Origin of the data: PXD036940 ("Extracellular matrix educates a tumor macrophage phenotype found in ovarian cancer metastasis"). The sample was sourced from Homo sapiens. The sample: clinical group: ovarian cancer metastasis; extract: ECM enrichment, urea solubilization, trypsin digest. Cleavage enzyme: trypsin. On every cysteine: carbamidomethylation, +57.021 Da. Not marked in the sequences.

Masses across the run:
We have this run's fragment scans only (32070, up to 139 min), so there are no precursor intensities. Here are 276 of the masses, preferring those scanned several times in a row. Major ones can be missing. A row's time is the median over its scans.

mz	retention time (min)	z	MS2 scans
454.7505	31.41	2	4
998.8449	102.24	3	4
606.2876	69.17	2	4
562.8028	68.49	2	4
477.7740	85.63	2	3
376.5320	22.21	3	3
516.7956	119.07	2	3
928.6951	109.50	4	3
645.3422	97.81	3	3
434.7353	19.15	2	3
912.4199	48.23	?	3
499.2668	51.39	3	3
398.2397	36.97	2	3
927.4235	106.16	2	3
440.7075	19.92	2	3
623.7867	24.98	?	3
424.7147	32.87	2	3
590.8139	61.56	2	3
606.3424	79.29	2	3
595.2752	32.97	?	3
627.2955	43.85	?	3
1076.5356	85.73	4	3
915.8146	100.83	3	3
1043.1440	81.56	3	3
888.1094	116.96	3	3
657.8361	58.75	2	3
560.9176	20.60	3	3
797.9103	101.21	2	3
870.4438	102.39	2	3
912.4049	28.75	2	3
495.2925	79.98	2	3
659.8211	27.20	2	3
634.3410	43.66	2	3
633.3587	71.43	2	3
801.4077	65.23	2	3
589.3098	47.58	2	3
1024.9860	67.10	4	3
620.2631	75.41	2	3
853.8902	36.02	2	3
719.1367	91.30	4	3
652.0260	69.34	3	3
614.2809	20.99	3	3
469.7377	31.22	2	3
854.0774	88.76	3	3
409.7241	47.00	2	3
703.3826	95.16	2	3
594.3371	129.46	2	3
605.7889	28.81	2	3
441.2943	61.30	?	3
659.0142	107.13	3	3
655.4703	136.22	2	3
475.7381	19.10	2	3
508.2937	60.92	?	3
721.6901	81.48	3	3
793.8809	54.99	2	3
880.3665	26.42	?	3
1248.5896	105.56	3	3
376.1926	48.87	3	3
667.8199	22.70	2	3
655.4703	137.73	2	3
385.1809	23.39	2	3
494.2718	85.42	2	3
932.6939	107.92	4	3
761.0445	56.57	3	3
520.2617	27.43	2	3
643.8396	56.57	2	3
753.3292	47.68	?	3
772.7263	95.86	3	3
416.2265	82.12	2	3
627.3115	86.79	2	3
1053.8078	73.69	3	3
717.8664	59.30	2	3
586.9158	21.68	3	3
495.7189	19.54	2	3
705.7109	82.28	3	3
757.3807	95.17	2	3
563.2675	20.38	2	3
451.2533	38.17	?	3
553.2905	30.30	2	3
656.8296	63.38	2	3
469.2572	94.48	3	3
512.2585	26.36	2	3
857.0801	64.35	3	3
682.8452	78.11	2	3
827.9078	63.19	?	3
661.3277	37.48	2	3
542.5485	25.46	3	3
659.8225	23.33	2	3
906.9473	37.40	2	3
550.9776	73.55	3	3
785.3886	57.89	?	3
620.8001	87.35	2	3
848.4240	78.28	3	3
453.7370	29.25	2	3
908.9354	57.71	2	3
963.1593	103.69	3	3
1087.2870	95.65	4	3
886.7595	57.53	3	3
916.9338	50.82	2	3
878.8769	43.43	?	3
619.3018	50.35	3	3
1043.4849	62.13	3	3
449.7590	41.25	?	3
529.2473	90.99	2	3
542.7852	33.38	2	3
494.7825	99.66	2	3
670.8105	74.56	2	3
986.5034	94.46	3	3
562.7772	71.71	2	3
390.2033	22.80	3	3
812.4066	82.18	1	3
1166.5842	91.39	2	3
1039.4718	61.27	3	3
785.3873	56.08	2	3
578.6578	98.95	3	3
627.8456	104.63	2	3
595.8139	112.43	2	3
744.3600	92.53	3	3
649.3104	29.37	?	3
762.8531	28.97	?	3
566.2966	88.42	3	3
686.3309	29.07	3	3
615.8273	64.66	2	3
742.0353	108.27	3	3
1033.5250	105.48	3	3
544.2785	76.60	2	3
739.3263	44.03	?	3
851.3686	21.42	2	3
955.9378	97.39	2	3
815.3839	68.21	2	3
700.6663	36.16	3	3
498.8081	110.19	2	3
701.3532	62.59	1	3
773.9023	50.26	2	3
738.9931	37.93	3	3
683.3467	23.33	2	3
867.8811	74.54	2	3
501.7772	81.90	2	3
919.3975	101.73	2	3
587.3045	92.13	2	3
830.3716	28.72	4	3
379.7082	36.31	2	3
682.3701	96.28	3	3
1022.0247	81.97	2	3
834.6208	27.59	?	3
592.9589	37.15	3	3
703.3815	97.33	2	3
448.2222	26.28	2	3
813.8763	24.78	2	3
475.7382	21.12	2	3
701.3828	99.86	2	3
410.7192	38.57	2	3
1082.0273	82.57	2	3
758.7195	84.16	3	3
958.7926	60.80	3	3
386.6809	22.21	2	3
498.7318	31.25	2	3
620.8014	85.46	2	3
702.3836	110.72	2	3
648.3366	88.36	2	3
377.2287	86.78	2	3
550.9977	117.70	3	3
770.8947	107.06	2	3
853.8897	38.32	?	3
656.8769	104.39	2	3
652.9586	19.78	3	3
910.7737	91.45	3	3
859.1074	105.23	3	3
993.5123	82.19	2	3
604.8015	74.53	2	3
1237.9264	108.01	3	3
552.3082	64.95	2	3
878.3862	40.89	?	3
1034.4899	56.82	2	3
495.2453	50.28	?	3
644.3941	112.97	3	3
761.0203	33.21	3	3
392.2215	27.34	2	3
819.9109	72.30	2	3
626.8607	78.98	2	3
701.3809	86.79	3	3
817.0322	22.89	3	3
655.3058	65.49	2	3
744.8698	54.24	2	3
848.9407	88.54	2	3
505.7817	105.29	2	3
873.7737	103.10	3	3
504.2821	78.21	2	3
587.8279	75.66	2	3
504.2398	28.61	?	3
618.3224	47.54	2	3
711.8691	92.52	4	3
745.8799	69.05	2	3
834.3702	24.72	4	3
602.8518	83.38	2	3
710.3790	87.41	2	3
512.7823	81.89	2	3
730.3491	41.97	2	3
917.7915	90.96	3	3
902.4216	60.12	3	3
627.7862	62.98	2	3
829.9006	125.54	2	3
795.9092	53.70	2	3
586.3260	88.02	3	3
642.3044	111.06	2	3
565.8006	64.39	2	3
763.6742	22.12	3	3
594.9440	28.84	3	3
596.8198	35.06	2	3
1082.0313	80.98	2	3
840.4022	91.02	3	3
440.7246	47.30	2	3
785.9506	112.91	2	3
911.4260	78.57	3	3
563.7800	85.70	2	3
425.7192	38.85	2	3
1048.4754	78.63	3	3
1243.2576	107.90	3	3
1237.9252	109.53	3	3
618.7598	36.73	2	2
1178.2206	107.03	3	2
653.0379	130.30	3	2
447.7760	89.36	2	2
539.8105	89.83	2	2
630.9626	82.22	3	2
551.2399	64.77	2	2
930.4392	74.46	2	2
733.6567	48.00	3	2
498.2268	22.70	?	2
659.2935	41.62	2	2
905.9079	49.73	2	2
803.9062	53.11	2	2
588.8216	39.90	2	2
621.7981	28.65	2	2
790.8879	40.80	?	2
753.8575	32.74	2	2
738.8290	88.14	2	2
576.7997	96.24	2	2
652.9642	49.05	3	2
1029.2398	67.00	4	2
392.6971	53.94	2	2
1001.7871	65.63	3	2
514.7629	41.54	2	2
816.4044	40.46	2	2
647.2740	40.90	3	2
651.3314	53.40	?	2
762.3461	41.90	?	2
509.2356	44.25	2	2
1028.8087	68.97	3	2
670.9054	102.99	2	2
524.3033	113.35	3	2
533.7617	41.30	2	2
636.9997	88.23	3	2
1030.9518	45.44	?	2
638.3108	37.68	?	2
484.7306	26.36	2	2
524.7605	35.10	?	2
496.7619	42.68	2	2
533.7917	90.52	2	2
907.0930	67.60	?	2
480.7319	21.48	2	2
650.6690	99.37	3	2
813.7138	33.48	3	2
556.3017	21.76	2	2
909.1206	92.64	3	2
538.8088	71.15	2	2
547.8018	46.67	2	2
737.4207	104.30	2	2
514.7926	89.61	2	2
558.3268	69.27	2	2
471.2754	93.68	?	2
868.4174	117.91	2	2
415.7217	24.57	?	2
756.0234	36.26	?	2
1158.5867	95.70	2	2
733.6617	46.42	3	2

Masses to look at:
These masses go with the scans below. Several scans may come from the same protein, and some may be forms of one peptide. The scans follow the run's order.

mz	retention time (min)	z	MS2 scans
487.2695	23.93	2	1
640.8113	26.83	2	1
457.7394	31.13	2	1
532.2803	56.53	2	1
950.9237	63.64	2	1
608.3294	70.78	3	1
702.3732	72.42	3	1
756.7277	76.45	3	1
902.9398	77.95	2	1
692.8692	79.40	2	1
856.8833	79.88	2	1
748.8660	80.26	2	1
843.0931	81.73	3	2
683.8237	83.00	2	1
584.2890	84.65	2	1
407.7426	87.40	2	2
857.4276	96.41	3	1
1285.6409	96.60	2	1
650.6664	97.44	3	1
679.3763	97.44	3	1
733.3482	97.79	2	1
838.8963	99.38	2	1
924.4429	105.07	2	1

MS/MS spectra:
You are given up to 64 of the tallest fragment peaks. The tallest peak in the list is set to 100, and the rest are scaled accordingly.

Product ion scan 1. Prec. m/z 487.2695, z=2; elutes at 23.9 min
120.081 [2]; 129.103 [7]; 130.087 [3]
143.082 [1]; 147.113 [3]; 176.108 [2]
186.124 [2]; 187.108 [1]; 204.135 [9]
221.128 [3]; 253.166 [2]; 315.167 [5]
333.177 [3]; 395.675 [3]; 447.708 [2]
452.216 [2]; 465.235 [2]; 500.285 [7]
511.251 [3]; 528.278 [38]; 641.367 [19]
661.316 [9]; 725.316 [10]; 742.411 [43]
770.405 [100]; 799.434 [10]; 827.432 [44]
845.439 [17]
Marked peaks:
129.103 → y1-H2O
130.087 → y1-NH3
147.113 → y1
186.124 → y2-H2O
187.108 → y2-NH3
204.135 → y2
253.166 → b2-NH3
315.167 → y3-H2O
333.177 → y3
500.285 → a4
511.251 → b4-NH3
528.278 → b4
641.367 → b5
742.411 → a6
770.405 → b6
799.434 → a7
827.432 → b7
Potential peptides: {"LREEIEGK": 0.80}
Source protein: Periostin (POSTN, Q15063), if the peptide is right

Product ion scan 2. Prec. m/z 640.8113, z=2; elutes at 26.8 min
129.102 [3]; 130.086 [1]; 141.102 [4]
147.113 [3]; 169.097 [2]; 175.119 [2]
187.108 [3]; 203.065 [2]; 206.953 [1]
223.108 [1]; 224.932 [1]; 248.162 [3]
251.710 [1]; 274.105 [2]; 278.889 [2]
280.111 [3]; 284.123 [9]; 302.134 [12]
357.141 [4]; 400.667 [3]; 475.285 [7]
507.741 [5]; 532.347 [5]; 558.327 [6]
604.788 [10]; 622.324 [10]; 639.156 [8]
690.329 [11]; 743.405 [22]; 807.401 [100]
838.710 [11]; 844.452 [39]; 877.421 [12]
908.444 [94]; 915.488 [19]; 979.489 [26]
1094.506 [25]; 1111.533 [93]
Marked peaks:
129.102 → y1-H2O
130.086 → y1-NH3
147.113 → y1
169.097 → b2-H2O
187.108 → b2
203.065 → internal SD
248.162 → y2
274.105 → internal SDA
284.123 → b3-H2O
302.134 → b3
475.285 → y4
558.327 → y5-CH4SO
622.324 → y5
743.405 → y7-CH4SO
807.401 → y7
844.452 → y8-CH4SO
908.444 → y8
915.488 → y9-CH4SO
979.489 → y9
1094.506 → y10
Potential peptides: {"VSDATGQM[Oxidation]NLTK": 0.99}
Source protein: Macrophage-capping protein (CAPG, P40121)

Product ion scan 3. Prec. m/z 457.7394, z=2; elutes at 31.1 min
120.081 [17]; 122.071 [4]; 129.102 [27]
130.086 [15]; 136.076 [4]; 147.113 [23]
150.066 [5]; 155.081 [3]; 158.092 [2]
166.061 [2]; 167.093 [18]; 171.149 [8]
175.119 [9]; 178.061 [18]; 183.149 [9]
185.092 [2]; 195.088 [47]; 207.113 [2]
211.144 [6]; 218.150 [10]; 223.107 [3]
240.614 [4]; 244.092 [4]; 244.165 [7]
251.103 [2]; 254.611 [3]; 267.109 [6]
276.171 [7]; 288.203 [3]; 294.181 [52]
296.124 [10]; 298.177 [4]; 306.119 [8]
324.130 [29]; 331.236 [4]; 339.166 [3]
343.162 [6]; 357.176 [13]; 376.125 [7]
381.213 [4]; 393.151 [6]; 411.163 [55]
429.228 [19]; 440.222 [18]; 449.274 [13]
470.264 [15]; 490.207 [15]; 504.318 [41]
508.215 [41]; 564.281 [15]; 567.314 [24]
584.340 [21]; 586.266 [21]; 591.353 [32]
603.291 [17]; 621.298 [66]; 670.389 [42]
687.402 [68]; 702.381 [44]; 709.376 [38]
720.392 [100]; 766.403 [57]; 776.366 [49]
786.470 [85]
Marked peaks:
120.081 → imm F
129.102 → y1-H2O
130.086 → y1-NH3
147.113 → y1
167.093 → a2
183.149 → internal PI-CO
185.092 → internal SP
195.088 → b2
211.144 → internal PI
254.611 → b5++
267.109 → internal HE
276.171 → y2-H2O
294.181 → y2
298.177 → internal SPI
306.119 → b3-H2O
324.130 → b3
393.151 → b4-H2O
411.163 → b4
429.228 → y7++
490.207 → b5-H2O
504.318 → y4
508.215 → b5
591.353 → y5
603.291 → b6-H2O
621.298 → b6
702.381 → y6-H2O
720.392 → y6
Potential peptides: {"GHESPIFK": 0.99}
Source protein: Macrophage-capping protein (CAPG, P40121)

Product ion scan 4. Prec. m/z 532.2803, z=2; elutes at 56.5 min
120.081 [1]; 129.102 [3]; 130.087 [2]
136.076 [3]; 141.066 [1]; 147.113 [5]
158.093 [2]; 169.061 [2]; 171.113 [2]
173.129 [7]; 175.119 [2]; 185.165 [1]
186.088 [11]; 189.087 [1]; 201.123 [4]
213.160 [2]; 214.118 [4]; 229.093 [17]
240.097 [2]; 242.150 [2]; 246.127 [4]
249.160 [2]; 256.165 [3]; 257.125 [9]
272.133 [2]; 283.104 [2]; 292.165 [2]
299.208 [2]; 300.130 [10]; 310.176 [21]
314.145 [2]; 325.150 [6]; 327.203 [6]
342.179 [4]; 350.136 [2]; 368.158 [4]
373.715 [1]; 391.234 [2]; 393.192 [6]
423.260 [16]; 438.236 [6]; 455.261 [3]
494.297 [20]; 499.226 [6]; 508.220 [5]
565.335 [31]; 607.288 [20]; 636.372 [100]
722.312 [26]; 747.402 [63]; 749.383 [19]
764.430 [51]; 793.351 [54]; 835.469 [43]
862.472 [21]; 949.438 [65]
Marked peaks:
129.102 → y1-H2O
130.087 → y1-NH3
136.076 → imm Y
147.113 → y1
158.093 → internal NA-CO
186.088 → internal NA
214.118 → internal AAA
229.093 → b2
256.165 → internal AAL
272.133 → a3
283.104 → b3-NH3
292.165 → y2-H2O
300.130 → b3
310.176 → y2
314.145 → internal NAQ
327.203 → internal AAAL
342.179 → internal AQAA
423.260 → y3
494.297 → y4
499.226 → b5
565.335 → y5
636.372 → y6
747.402 → y7-NH3
764.430 → y7
835.469 → y8
Potential peptides: {"[Carbamyl]-ANAQAAALYK": 0.85}
Source protein: Macrophage-capping protein (CAPG, P40121)

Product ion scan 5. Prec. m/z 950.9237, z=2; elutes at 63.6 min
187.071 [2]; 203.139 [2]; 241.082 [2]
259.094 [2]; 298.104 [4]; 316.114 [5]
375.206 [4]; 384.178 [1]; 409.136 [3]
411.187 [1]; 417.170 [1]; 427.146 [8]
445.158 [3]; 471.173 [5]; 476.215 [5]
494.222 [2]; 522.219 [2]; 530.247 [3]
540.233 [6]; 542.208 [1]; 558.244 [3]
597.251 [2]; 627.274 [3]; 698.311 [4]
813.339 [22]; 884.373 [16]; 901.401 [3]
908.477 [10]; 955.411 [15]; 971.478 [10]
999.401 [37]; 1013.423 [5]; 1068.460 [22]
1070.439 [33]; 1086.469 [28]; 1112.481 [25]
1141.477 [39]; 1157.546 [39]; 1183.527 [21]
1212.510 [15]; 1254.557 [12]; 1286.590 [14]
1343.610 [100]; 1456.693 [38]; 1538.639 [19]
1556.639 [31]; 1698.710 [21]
Marked peaks:
187.071 → b2
203.139 → y2
241.082 → internal EE-H2O
259.094 → internal EE
298.104 → b3-H2O
316.114 → b3
427.146 → b4-H2O
445.158 → b4
471.173 → internal PEED
530.247 → a5
540.233 → b5-H2O
542.208 → internal PEEDA
558.244 → b5
597.251 → b6-H2O
971.478 → y9
1068.460 → b10-H2O
1086.469 → b10
1157.546 → y11
1183.527 → b11
1286.590 → y12
1343.610 → y13
1456.693 → y14
1538.639 → b14-H2O
1556.639 → b14
1698.710 → b16
Potential peptides: {"EGEELGEGERPEEDAAAL": 0.99}
Source protein: Caveolae-associated protein 1 (CAVIN1, Q6NZI2)

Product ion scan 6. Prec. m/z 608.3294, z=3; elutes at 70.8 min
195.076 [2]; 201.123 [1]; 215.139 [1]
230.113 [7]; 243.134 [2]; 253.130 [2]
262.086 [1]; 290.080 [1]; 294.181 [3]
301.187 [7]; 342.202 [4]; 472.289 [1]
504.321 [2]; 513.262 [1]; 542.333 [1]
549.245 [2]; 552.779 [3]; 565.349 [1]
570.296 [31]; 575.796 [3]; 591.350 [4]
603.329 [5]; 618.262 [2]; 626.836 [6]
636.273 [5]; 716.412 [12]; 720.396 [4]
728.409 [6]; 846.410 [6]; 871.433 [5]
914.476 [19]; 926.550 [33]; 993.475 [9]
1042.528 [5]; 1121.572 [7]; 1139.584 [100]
Against scan 3, this peptide measures about 908.50 Da heavier. Recurring here: that scan's y2, y4, y5 and y6.
Marked peaks:
215.139 → internal EI-CO
230.113 → b2
243.134 → internal EI
294.181 → y2
301.187 → a3
342.202 → internal VEI
504.321 → y4
513.262 → y9-NH3++
549.245 → internal PQGHE
570.296 → y10++
591.350 → y5
626.836 → y11++
636.273 → internal PQGHES
720.396 → y6
914.476 → y8
1042.528 → y9
1121.572 → y10-H2O
1139.584 → y10
Potential peptides: {"TQVEILPQGHESPIFK": 0.99}
Source protein: Macrophage-capping protein (CAPG, P40121)

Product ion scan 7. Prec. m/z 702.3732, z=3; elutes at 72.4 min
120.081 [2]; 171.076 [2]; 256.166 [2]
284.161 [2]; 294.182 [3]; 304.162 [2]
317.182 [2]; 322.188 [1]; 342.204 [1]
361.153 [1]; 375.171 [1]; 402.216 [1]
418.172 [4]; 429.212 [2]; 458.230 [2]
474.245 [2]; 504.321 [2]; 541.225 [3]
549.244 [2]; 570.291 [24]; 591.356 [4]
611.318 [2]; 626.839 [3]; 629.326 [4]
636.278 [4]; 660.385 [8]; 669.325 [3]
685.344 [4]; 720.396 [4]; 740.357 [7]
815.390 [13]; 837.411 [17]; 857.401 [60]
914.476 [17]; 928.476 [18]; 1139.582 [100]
Compared with scan 6, this peptide measures about 282.13 Da heavier. Shared peaks include scan 6's y2, y4, y5, y6, y8, y10, y10++ and y11++.
Marked peaks:
120.081 → imm F
294.182 → y2
342.204 → internal VEI
504.321 → y4
549.244 → internal PQGHE
570.291 → y10++
591.356 → y5
611.318 → b6
626.839 → y11++
636.278 → internal PQGHES
669.325 → internal PNTQVE
720.396 → y6
740.357 → b7
914.476 → y8
1139.582 → y10
Potential peptides: {"APNTQVEILPQGHESPIFK": 0.99}
Source protein: Macrophage-capping protein (CAPG, P40121)

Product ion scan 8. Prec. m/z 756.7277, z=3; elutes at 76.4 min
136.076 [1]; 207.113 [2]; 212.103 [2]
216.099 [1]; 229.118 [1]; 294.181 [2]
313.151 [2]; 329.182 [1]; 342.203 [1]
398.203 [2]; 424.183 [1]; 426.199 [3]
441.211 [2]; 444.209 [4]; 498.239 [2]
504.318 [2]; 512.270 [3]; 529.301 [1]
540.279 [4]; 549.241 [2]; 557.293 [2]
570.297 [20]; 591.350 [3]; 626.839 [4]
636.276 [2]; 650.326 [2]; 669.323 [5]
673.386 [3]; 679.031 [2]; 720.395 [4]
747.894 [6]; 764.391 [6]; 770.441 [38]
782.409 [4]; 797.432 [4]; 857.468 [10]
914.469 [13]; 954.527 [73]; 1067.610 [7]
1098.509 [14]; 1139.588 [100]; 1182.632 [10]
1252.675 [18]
Against scan 7, the neutral mass is about 163.06 Da heavier. Shared peaks include that scan's y2, y4, y5, y6, y8, y10, y10++ and y11++.
Marked peaks:
136.076 → imm Y
207.113 → a2
212.103 → internal PN
216.099 → internal NT
229.118 → internal VE
294.181 → y2
313.151 → internal PNT
329.182 → internal TQV
342.203 → internal VEI
441.211 → internal PNTQ
504.318 → y4
540.279 → internal PNTQV
549.241 → internal PQGHE
570.297 → y10++
591.350 → y5
626.839 → y11++
636.276 → internal PQGHES
669.323 → internal PNTQVE
720.395 → y6
747.894 → y13++
797.432 → y14++
914.469 → y8
1139.588 → y10
1252.675 → y11
Potential peptides: {"YAPNTQVEILPQGHESPIFK": 0.99}
Source protein: Macrophage-capping protein (CAPG, P40121)

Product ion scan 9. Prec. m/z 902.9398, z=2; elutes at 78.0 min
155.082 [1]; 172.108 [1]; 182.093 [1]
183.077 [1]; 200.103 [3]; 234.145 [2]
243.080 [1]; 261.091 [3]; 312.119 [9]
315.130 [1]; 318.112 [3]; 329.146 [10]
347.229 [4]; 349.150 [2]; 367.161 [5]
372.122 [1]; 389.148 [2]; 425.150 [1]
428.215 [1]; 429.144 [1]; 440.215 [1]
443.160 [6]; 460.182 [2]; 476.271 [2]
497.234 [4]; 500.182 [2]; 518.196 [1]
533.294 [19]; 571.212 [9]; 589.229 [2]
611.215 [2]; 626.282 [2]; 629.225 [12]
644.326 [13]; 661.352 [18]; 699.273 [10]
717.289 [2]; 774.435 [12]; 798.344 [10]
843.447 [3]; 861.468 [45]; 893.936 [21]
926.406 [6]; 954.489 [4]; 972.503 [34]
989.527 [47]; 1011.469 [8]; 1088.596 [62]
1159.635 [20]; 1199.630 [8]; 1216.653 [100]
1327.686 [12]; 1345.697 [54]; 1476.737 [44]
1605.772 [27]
Marked peaks:
172.108 → a2
182.093 → b2-H2O
183.077 → b2-NH3
200.103 → b2
234.145 → y2
243.080 → internal EM-H2O
261.091 → internal EM
312.119 → b3-NH3
315.130 → internal QGE
318.112 → internal MEG
329.146 → b3
347.229 → y3
389.148 → internal MEGA
428.215 → internal IQGE
443.160 → b4-NH3
460.182 → b4
476.271 → y4
533.294 → y5
589.229 → b5
629.225 → b6-NH3
644.326 → y6-NH3
661.352 → y6
699.273 → b7-H2O
717.289 → b7
774.435 → y7
798.344 → b8-H2O
861.468 → y8
893.936 → p-H2O++
926.406 → b9-H2O
972.503 → y9-NH3
989.527 → y9
1088.596 → y10
1159.635 → y11
1199.630 → y12-NH3
1216.653 → y12
1327.686 → y13-H2O
1345.697 → y13
1476.737 → y14
1605.772 → y15
Potential peptides: {"QAEMEGAVQSIQGELSK": 0.99}
Source protein: Caveolae-associated protein 1 (CAVIN1, Q6NZI2)

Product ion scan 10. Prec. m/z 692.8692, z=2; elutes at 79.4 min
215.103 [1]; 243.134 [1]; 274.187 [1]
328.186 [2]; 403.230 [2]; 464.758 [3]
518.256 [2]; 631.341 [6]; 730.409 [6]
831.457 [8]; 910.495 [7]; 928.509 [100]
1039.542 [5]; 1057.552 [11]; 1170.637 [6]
Marked peaks:
215.103 → b2
243.134 → internal LE
274.187 → y2
328.186 → b3
403.230 → y3
464.758 → y8++
518.256 → y4
631.341 → y5
730.409 → y6
831.457 → y7
910.495 → y8-H2O
928.509 → y8
1039.542 → y9-H2O
1057.552 → y9
1170.637 → y10
Potential peptides: {"VDLEPTVIDEVR": 0.99}
Source protein: Tubulin alpha-1A chain (TUBA1A, Q71U36) (or a close relative)

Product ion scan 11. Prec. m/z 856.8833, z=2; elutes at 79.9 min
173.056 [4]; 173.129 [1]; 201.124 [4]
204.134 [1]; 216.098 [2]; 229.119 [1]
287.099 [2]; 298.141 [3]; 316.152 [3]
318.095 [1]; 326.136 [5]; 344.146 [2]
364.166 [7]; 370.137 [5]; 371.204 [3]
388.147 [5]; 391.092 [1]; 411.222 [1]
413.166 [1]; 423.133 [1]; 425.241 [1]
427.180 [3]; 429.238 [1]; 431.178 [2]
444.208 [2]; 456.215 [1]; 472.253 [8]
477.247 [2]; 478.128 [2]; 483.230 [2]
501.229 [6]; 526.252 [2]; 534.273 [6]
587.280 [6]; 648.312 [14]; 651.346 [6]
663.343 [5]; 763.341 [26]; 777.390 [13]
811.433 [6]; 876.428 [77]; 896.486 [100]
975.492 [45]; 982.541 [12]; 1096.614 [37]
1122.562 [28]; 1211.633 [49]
Marked peaks:
173.129 → a2
201.124 → b2
204.134 → y2
229.119 → internal LD
287.099 → internal DNG
298.141 → b3-H2O
316.152 → b3
318.095 → internal SDD
364.166 → y3
391.092 → internal DDC
413.166 → b4-H2O
423.133 → internal DCF
431.178 → b4
477.247 → y4
478.128 → internal SDDC
534.273 → y5
648.312 → y6
763.341 → y7
876.428 → y8
975.492 → y9
1122.562 → y10
Potential peptides: {"ISDDCFVLDNGLCGK": 0.99}
Source protein: Macrophage-capping protein (CAPG, P40121)

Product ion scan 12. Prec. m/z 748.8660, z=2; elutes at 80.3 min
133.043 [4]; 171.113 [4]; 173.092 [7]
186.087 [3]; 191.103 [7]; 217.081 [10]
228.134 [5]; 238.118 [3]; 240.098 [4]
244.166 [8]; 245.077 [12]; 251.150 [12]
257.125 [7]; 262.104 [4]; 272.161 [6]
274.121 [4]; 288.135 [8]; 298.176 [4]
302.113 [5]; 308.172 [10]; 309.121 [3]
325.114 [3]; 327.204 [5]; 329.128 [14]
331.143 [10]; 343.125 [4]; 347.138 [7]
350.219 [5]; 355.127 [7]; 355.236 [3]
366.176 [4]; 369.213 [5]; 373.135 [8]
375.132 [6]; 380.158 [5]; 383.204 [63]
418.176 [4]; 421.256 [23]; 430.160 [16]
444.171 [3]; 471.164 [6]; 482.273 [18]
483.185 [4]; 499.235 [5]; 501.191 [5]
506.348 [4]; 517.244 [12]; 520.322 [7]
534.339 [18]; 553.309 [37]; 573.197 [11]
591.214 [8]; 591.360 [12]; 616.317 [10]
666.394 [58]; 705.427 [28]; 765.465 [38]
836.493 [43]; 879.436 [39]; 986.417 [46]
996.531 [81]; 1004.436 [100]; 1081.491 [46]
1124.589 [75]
Marked peaks:
133.043 → imm C(cam)
171.113 → internal AV
186.087 → internal QG
217.081 → a2
228.134 → y2-H2O
245.077 → b2
251.150 → internal HL
257.125 → internal QGA
308.172 → internal AVH
331.143 → internal CAV
350.219 → internal VHL
355.127 → b3-H2O
355.236 → internal AVLA
366.176 → y3-NH3
373.135 → b3
383.204 → y3
421.256 → internal LAVH
430.160 → b4
482.273 → y4
483.185 → b5-H2O
501.191 → b5
553.309 → y5
666.394 → y6
765.465 → y7
836.493 → y8
996.531 → y9
1124.589 → y11
Potential peptides: {"DEQGACAVLAVHLN": 0.90}
Source protein: Macrophage-capping protein (CAPG, P40121)

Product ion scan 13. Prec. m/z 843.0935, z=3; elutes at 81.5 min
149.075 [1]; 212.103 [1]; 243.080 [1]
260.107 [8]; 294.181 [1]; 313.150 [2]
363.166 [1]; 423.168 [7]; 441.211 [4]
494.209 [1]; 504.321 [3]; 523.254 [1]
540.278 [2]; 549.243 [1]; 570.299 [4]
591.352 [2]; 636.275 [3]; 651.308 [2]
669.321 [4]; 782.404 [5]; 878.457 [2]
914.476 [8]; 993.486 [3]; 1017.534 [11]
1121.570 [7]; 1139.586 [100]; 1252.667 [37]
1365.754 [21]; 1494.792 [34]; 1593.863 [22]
Relative to scan 8, this peptide measures about 259.10 Da heavier. The peaks in common include scan 8's y2, y4, y5, y8, y10, y10++ and y11.
Marked peaks:
212.103 → internal PN
243.080 → b2-NH3
260.107 → b2
294.181 → y2
313.150 → internal PNT
363.166 → internal QYA
423.168 → b3
441.211 → internal PNTQ
494.209 → b4
504.321 → y4
540.278 → internal PNTQV
549.243 → internal PQGHE
570.299 → y10++
591.352 → y5
636.275 → internal PQGHES
669.321 → internal PNTQVE
914.476 → y8
1017.534 → y18++
1121.570 → y10-H2O
1139.586 → y10
1252.667 → y11
1365.754 → y12
1494.792 → y13
1593.863 → y14
Potential peptides: {"MQYAPNTQVEILPQGHESPIFK": 0.99}
Source protein: Macrophage-capping protein (CAPG, P40121)

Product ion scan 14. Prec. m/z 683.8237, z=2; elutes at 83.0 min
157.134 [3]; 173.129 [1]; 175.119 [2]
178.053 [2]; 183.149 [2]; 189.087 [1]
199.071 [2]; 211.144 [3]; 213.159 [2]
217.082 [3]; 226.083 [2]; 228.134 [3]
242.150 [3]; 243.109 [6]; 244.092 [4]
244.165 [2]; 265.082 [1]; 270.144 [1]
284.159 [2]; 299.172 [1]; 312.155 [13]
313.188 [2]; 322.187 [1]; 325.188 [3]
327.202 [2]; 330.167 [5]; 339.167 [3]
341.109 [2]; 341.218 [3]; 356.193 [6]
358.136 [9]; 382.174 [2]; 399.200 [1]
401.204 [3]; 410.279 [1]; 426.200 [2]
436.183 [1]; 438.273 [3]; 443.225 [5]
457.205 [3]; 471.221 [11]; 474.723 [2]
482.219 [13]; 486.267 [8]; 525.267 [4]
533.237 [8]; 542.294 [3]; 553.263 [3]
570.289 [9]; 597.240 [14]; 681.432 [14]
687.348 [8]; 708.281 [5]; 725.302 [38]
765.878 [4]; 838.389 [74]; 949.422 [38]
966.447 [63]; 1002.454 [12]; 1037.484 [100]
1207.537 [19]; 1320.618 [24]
Marked peaks:
175.119 → y1
189.087 → a2
199.071 → b2-H2O
217.082 → b2
242.150 → internal QL
244.092 → internal QD
312.155 → b3-H2O
313.188 → internal LAQ
322.187 → y2
330.167 → b3
401.204 → b4
474.723 → y7-H2O++
482.219 → y3
597.240 → y4
708.281 → y5-NH3
725.302 → y5
838.389 → y6
949.422 → y7-NH3
966.447 → y7
1037.484 → y8
Potential peptides: {"DTLAQLQDCFR": 0.99}
Source protein: Perilipin-4 (PLIN4, Q96Q06)

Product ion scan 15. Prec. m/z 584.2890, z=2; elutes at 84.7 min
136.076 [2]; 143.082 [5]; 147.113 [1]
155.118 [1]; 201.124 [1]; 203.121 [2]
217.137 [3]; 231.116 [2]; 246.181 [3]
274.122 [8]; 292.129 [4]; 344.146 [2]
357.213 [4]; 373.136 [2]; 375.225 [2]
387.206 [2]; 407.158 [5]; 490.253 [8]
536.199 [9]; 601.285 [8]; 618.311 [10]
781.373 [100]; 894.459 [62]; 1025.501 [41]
Marked peaks:
136.076 → imm Y
143.082 → b1
147.113 → y1
246.181 → y2
274.122 → b2
292.129 → internal YQ
344.146 → internal DEV
357.213 → y3-H2O
373.136 → internal QDE
375.225 → y3
387.206 → b3
407.158 → internal YQD
490.253 → y4
536.199 → internal YQDE
601.285 → y5-NH3
618.311 → y5
781.373 → y6
894.459 → y7
1025.501 → y8
Potential peptides: {"[Carbamyl]-VMIYQDEVK": 0.80}
Source protein: Caveolae-associated protein 1 (CAVIN1, Q6NZI2), if the peptide is right

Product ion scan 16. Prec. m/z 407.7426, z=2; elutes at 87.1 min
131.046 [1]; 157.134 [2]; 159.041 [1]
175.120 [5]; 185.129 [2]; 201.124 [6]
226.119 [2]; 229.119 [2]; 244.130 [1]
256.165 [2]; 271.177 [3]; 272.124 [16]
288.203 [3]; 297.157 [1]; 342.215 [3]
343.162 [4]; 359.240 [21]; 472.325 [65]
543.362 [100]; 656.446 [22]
Marked peaks:
131.046 → a1
157.134 → internal LA-CO
159.041 → b1
175.120 → y1
185.129 → internal LA
244.130 → a2
256.165 → internal ALA
271.177 → y2-NH3
272.124 → b2
288.203 → y2
342.215 → y3-NH3
343.162 → b3
359.240 → y3
472.325 → y4
543.362 → y5
656.446 → y6
Potential peptides: {"[Carbamyl]-DLALAIR": 0.90}
Source protein: Macrophage-capping protein (CAPG, P40121)

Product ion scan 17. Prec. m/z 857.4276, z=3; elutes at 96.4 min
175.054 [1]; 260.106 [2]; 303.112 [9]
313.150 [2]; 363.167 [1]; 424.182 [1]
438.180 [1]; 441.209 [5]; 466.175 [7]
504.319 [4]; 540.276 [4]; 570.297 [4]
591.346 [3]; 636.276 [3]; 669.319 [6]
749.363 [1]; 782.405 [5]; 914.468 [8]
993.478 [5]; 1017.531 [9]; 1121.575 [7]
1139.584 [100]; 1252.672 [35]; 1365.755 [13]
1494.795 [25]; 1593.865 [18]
Against scan 13, the neutral mass is about 43.00 Da heavier. Shared peaks include that scan's y8, y10, y10++, y11, y12, y13, y14 and y18++. Shifted by that mass: scan 13's b2 to 303.112, b3 to 466.175.
Marked peaks:
175.054 → b1
303.112 → b2
313.150 → internal PNT
363.167 → internal QYA
438.180 → a3
441.209 → internal PNTQ
466.175 → b3
504.319 → y4
540.276 → internal PNTQV
570.297 → y10++
591.346 → y5
636.276 → internal PQGHES
669.319 → internal PNTQVE
914.468 → y8
1017.531 → y18++
1121.575 → y10-H2O
1139.584 → y10
1252.672 → y11
1365.755 → y12
1494.795 → y13
1593.865 → y14
Potential peptides: {"[Carbamyl]-MQYAPNTQVEILPQGHESPIFK": 0.90}
Source protein: Macrophage-capping protein (CAPG, P40121)

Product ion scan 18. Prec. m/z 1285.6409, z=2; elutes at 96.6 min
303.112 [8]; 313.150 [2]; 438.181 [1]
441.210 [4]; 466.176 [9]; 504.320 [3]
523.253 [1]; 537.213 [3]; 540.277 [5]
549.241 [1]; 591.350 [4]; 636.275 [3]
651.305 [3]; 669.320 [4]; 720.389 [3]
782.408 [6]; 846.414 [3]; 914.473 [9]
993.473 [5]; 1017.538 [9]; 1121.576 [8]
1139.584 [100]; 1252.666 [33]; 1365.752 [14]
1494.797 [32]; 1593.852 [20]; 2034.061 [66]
The same neutral mass as scan 17, at another charge and at about the same time. The peaks in common include scan 17's y5, y8, y10, y11, y12, y13, y14 and y18++.
Marked peaks:
303.112 → b2
313.150 → internal PNT
438.181 → a3
441.210 → internal PNTQ
466.176 → b3
504.320 → y4
537.213 → b4
540.277 → internal PNTQV
549.241 → internal PQGHE
591.350 → y5
636.275 → internal PQGHES
669.320 → internal PNTQVE
720.389 → y6
914.473 → y8
1017.538 → y18++
1121.576 → y10-H2O
1139.584 → y10
1252.666 → y11
1365.752 → y12
1494.797 → y13
1593.852 → y14
2034.061 → y18
Potential peptides: {"[Carbamyl]-MQYAPNTQVEILPQGHESPIFK": 0.85}
Source protein: Macrophage-capping protein (CAPG, P40121)

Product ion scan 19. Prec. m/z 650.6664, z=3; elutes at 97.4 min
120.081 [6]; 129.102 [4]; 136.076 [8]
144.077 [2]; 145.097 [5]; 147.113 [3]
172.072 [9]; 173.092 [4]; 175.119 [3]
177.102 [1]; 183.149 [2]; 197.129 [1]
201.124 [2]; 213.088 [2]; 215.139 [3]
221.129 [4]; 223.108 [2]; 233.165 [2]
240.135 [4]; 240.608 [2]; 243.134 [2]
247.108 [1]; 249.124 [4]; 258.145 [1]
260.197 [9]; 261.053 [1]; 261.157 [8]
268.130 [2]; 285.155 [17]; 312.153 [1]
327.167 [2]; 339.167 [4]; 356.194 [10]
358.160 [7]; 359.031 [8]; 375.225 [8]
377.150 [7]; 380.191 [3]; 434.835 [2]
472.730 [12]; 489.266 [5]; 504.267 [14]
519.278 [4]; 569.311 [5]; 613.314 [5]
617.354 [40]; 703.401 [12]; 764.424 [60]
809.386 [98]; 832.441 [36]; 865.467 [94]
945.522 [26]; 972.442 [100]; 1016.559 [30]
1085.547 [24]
Marked peaks:
120.081 → imm F
129.102 → y1-H2O
136.076 → imm Y
145.097 → a2
147.113 → y1
173.092 → b2
197.129 → internal IT-H2O
215.139 → internal IT
221.129 → internal TF-CO
243.134 → internal LE
249.124 → internal TF
260.197 → y2
358.160 → internal LED
375.225 → y3
380.191 → internal LEH
504.267 → y4
617.354 → y5
764.424 → y6
809.386 → b7
865.467 → y7
972.442 → b8
Potential peptides: {"TALEHQEYITFLEDLK": 0.99}
Source protein: Complement component 1 Q subcomponent-binding protein, mitochondrial (C1QBP, Q07021)

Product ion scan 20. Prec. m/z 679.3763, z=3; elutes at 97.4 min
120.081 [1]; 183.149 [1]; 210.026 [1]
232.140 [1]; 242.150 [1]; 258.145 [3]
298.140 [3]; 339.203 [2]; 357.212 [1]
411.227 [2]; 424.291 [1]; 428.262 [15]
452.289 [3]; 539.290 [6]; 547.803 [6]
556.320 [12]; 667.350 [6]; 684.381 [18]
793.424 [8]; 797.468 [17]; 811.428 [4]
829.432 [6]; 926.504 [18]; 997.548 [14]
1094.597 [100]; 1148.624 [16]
Marked peaks:
232.140 → y2
242.150 → internal LQ
258.145 → b3
298.140 → internal PAE
339.203 → b4-H2O
357.212 → b4
411.227 → internal LPAE
428.262 → y4
539.290 → y5-NH3
547.803 → y10++
556.320 → y5
667.350 → y6-NH3
684.381 → y6
797.468 → y7
811.428 → b9-H2O
829.432 → b9
926.504 → y8
997.548 → y9
1094.597 → y10
Potential peptides: {"SGLVSSLQGLPAELQQPVGR": 0.99}
Source protein: Perilipin-4 (PLIN4, Q96Q06)

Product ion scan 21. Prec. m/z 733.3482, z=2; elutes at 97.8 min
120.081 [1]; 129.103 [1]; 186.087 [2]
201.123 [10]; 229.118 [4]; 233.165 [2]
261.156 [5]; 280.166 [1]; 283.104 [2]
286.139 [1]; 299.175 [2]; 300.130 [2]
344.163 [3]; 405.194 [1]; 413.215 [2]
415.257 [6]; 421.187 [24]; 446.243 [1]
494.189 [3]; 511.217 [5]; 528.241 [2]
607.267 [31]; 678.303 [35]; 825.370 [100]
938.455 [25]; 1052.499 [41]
Marked peaks:
120.081 → imm F
129.103 → y1-H2O
186.087 → internal GQ
201.123 → a2
229.118 → b2
261.156 → y3
286.139 → b3
300.130 → internal GQN
405.194 → internal FAW
413.215 → internal LGQN
421.187 → y4
446.243 → internal NIFA
511.217 → b5-NH3
528.241 → b5
607.267 → y5
678.303 → y6
825.370 → y7
938.455 → y8
1052.499 → y9
Potential peptides: {"DLGQNIFAWCGGK": 0.99}
Source protein: Macrophage-capping protein (CAPG, P40121)

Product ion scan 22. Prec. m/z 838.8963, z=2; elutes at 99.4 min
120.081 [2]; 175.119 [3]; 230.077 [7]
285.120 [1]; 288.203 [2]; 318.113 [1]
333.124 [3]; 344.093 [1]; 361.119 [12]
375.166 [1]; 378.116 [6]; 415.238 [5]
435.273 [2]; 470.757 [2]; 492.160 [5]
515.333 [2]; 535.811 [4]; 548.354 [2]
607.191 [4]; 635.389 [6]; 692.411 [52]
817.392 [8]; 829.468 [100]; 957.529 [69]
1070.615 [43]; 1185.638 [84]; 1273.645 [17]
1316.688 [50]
Marked peaks:
120.081 → imm F
175.119 → y1
230.077 → b2
288.203 → y2
333.124 → a3
361.119 → b3
378.116 → internal MMD
415.238 → y7++
435.273 → y3
470.757 → y8-NH3++
492.160 → b4
535.811 → y9++
548.354 → y4
607.191 → b5
635.389 → y5
692.411 → y6
829.468 → y7
957.529 → y8
1070.615 → y9
1185.638 → y10
1316.688 → y11
Potential peptides: {"[Carbamyl]-GEMMDLQHGSLFLR": 0.85}
Source protein: L-lactate dehydrogenase A chain (LDHA, P00338)

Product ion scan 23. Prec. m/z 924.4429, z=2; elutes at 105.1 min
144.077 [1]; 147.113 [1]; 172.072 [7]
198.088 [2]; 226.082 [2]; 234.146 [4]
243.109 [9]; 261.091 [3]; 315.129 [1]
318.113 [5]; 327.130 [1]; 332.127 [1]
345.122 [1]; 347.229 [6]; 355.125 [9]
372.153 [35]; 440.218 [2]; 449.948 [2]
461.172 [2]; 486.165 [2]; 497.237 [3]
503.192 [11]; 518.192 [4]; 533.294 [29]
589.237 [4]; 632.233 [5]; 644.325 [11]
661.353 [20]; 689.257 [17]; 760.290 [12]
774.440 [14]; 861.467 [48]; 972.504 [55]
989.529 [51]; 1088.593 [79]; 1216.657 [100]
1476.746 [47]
Relative to scan 9, the neutral mass is about 43.01 Da heavier. Recurring here: scan 9's y5, y6, y7, y8, y9, y10, y12 and y14. Shifted by that mass: scan 9's b2 to 243.109, b3 to 372.153, b4 to 503.192, b5 to 632.233, b7 to 760.290.
Marked peaks:
144.077 → a1
147.113 → y1
172.072 → b1
226.082 → b2-NH3
234.146 → y2
243.109 → b2
261.091 → internal EM
315.129 → internal QGE
318.113 → internal MEG
332.127 → internal AEM
347.229 → y3
355.125 → b3-NH3
372.153 → b3
461.172 → internal AEME
486.165 → b4-NH3
503.192 → b4
533.294 → y5
632.233 → b5
644.325 → y6-NH3
661.353 → y6
689.257 → b6
760.290 → b7
774.440 → y7
861.467 → y8
972.504 → y9-NH3
989.529 → y9
1088.593 → y10
1216.657 → y12
1476.746 → y14
Potential peptides: {"[Carbamyl]-QAEMEGAVQSIQGELSK": 0.80}
Source protein: Caveolae-associated protein 1 (CAVIN1, Q6NZI2), if the peptide is right

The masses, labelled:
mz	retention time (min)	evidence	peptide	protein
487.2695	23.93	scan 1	LREEIEGK (uncertain)	POSTN, if the peptide is right
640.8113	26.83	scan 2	VSDATGQM[Oxidation]NLTK	CAPG
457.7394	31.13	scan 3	GHESPIFK	CAPG
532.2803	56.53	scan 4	[Carbamyl]-ANAQAAALYK	CAPG
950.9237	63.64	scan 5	EGEELGEGERPEEDAAAL	CAVIN1
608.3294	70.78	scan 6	TQVEILPQGHESPIFK	CAPG
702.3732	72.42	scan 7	APNTQVEILPQGHESPIFK	CAPG
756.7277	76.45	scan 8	YAPNTQVEILPQGHESPIFK	CAPG
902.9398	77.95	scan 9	QAEMEGAVQSIQGELSK	CAVIN1
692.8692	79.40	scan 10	VDLEPTVIDEVR	TUBA1A (or a close relative)
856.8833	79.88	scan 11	ISDDCFVLDNGLCGK	CAPG
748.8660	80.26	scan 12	DEQGACAVLAVHLN	CAPG
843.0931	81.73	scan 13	MQYAPNTQVEILPQGHESPIFK	CAPG
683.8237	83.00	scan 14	DTLAQLQDCFR	PLIN4
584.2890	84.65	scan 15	[Carbamyl]-VMIYQDEVK (uncertain)	CAVIN1, if the peptide is right
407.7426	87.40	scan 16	[Carbamyl]-DLALAIR	CAPG
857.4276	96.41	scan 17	[Carbamyl]-MQYAPNTQVEILPQGHESPIFK	CAPG
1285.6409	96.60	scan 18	[Carbamyl]-MQYAPNTQVEILPQGHESPIFK	CAPG
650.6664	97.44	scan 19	TALEHQEYITFLEDLK	C1QBP
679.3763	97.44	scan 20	SGLVSSLQGLPAELQQPVGR	PLIN4
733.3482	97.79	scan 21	DLGQNIFAWCGGK	CAPG
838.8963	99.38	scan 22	[Carbamyl]-GEMMDLQHGSLFLR	LDHA
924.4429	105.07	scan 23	[Carbamyl]-QAEMEGAVQSIQGELSK (uncertain)	CAVIN1, if the peptide is right

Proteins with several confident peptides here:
- Scans 2, 3, 4, 6, 7, 8, 11, 12, 13, 16, 17, 18 and 21: 11 peptides of Macrophage-capping protein (CAPG, P40121). These scans cover residues 72-85, 169-181, 192-198, 244-265, 278-292 and 320-341 of its 348 residues.
- Scans 5 and 9: 2 peptides of Caveolae-associated protein 1 (CAVIN1, Q6NZI2). These scans cover residues 79-95 and 182-199 of its 390 residues. Scans 15 and 23 may belong here too.
- Scans 14 and 20: 2 peptides of Perilipin-4 (PLIN4, Q96Q06). These scans cover residues 1223-1233 and 1285-1304 of its 1371 residues.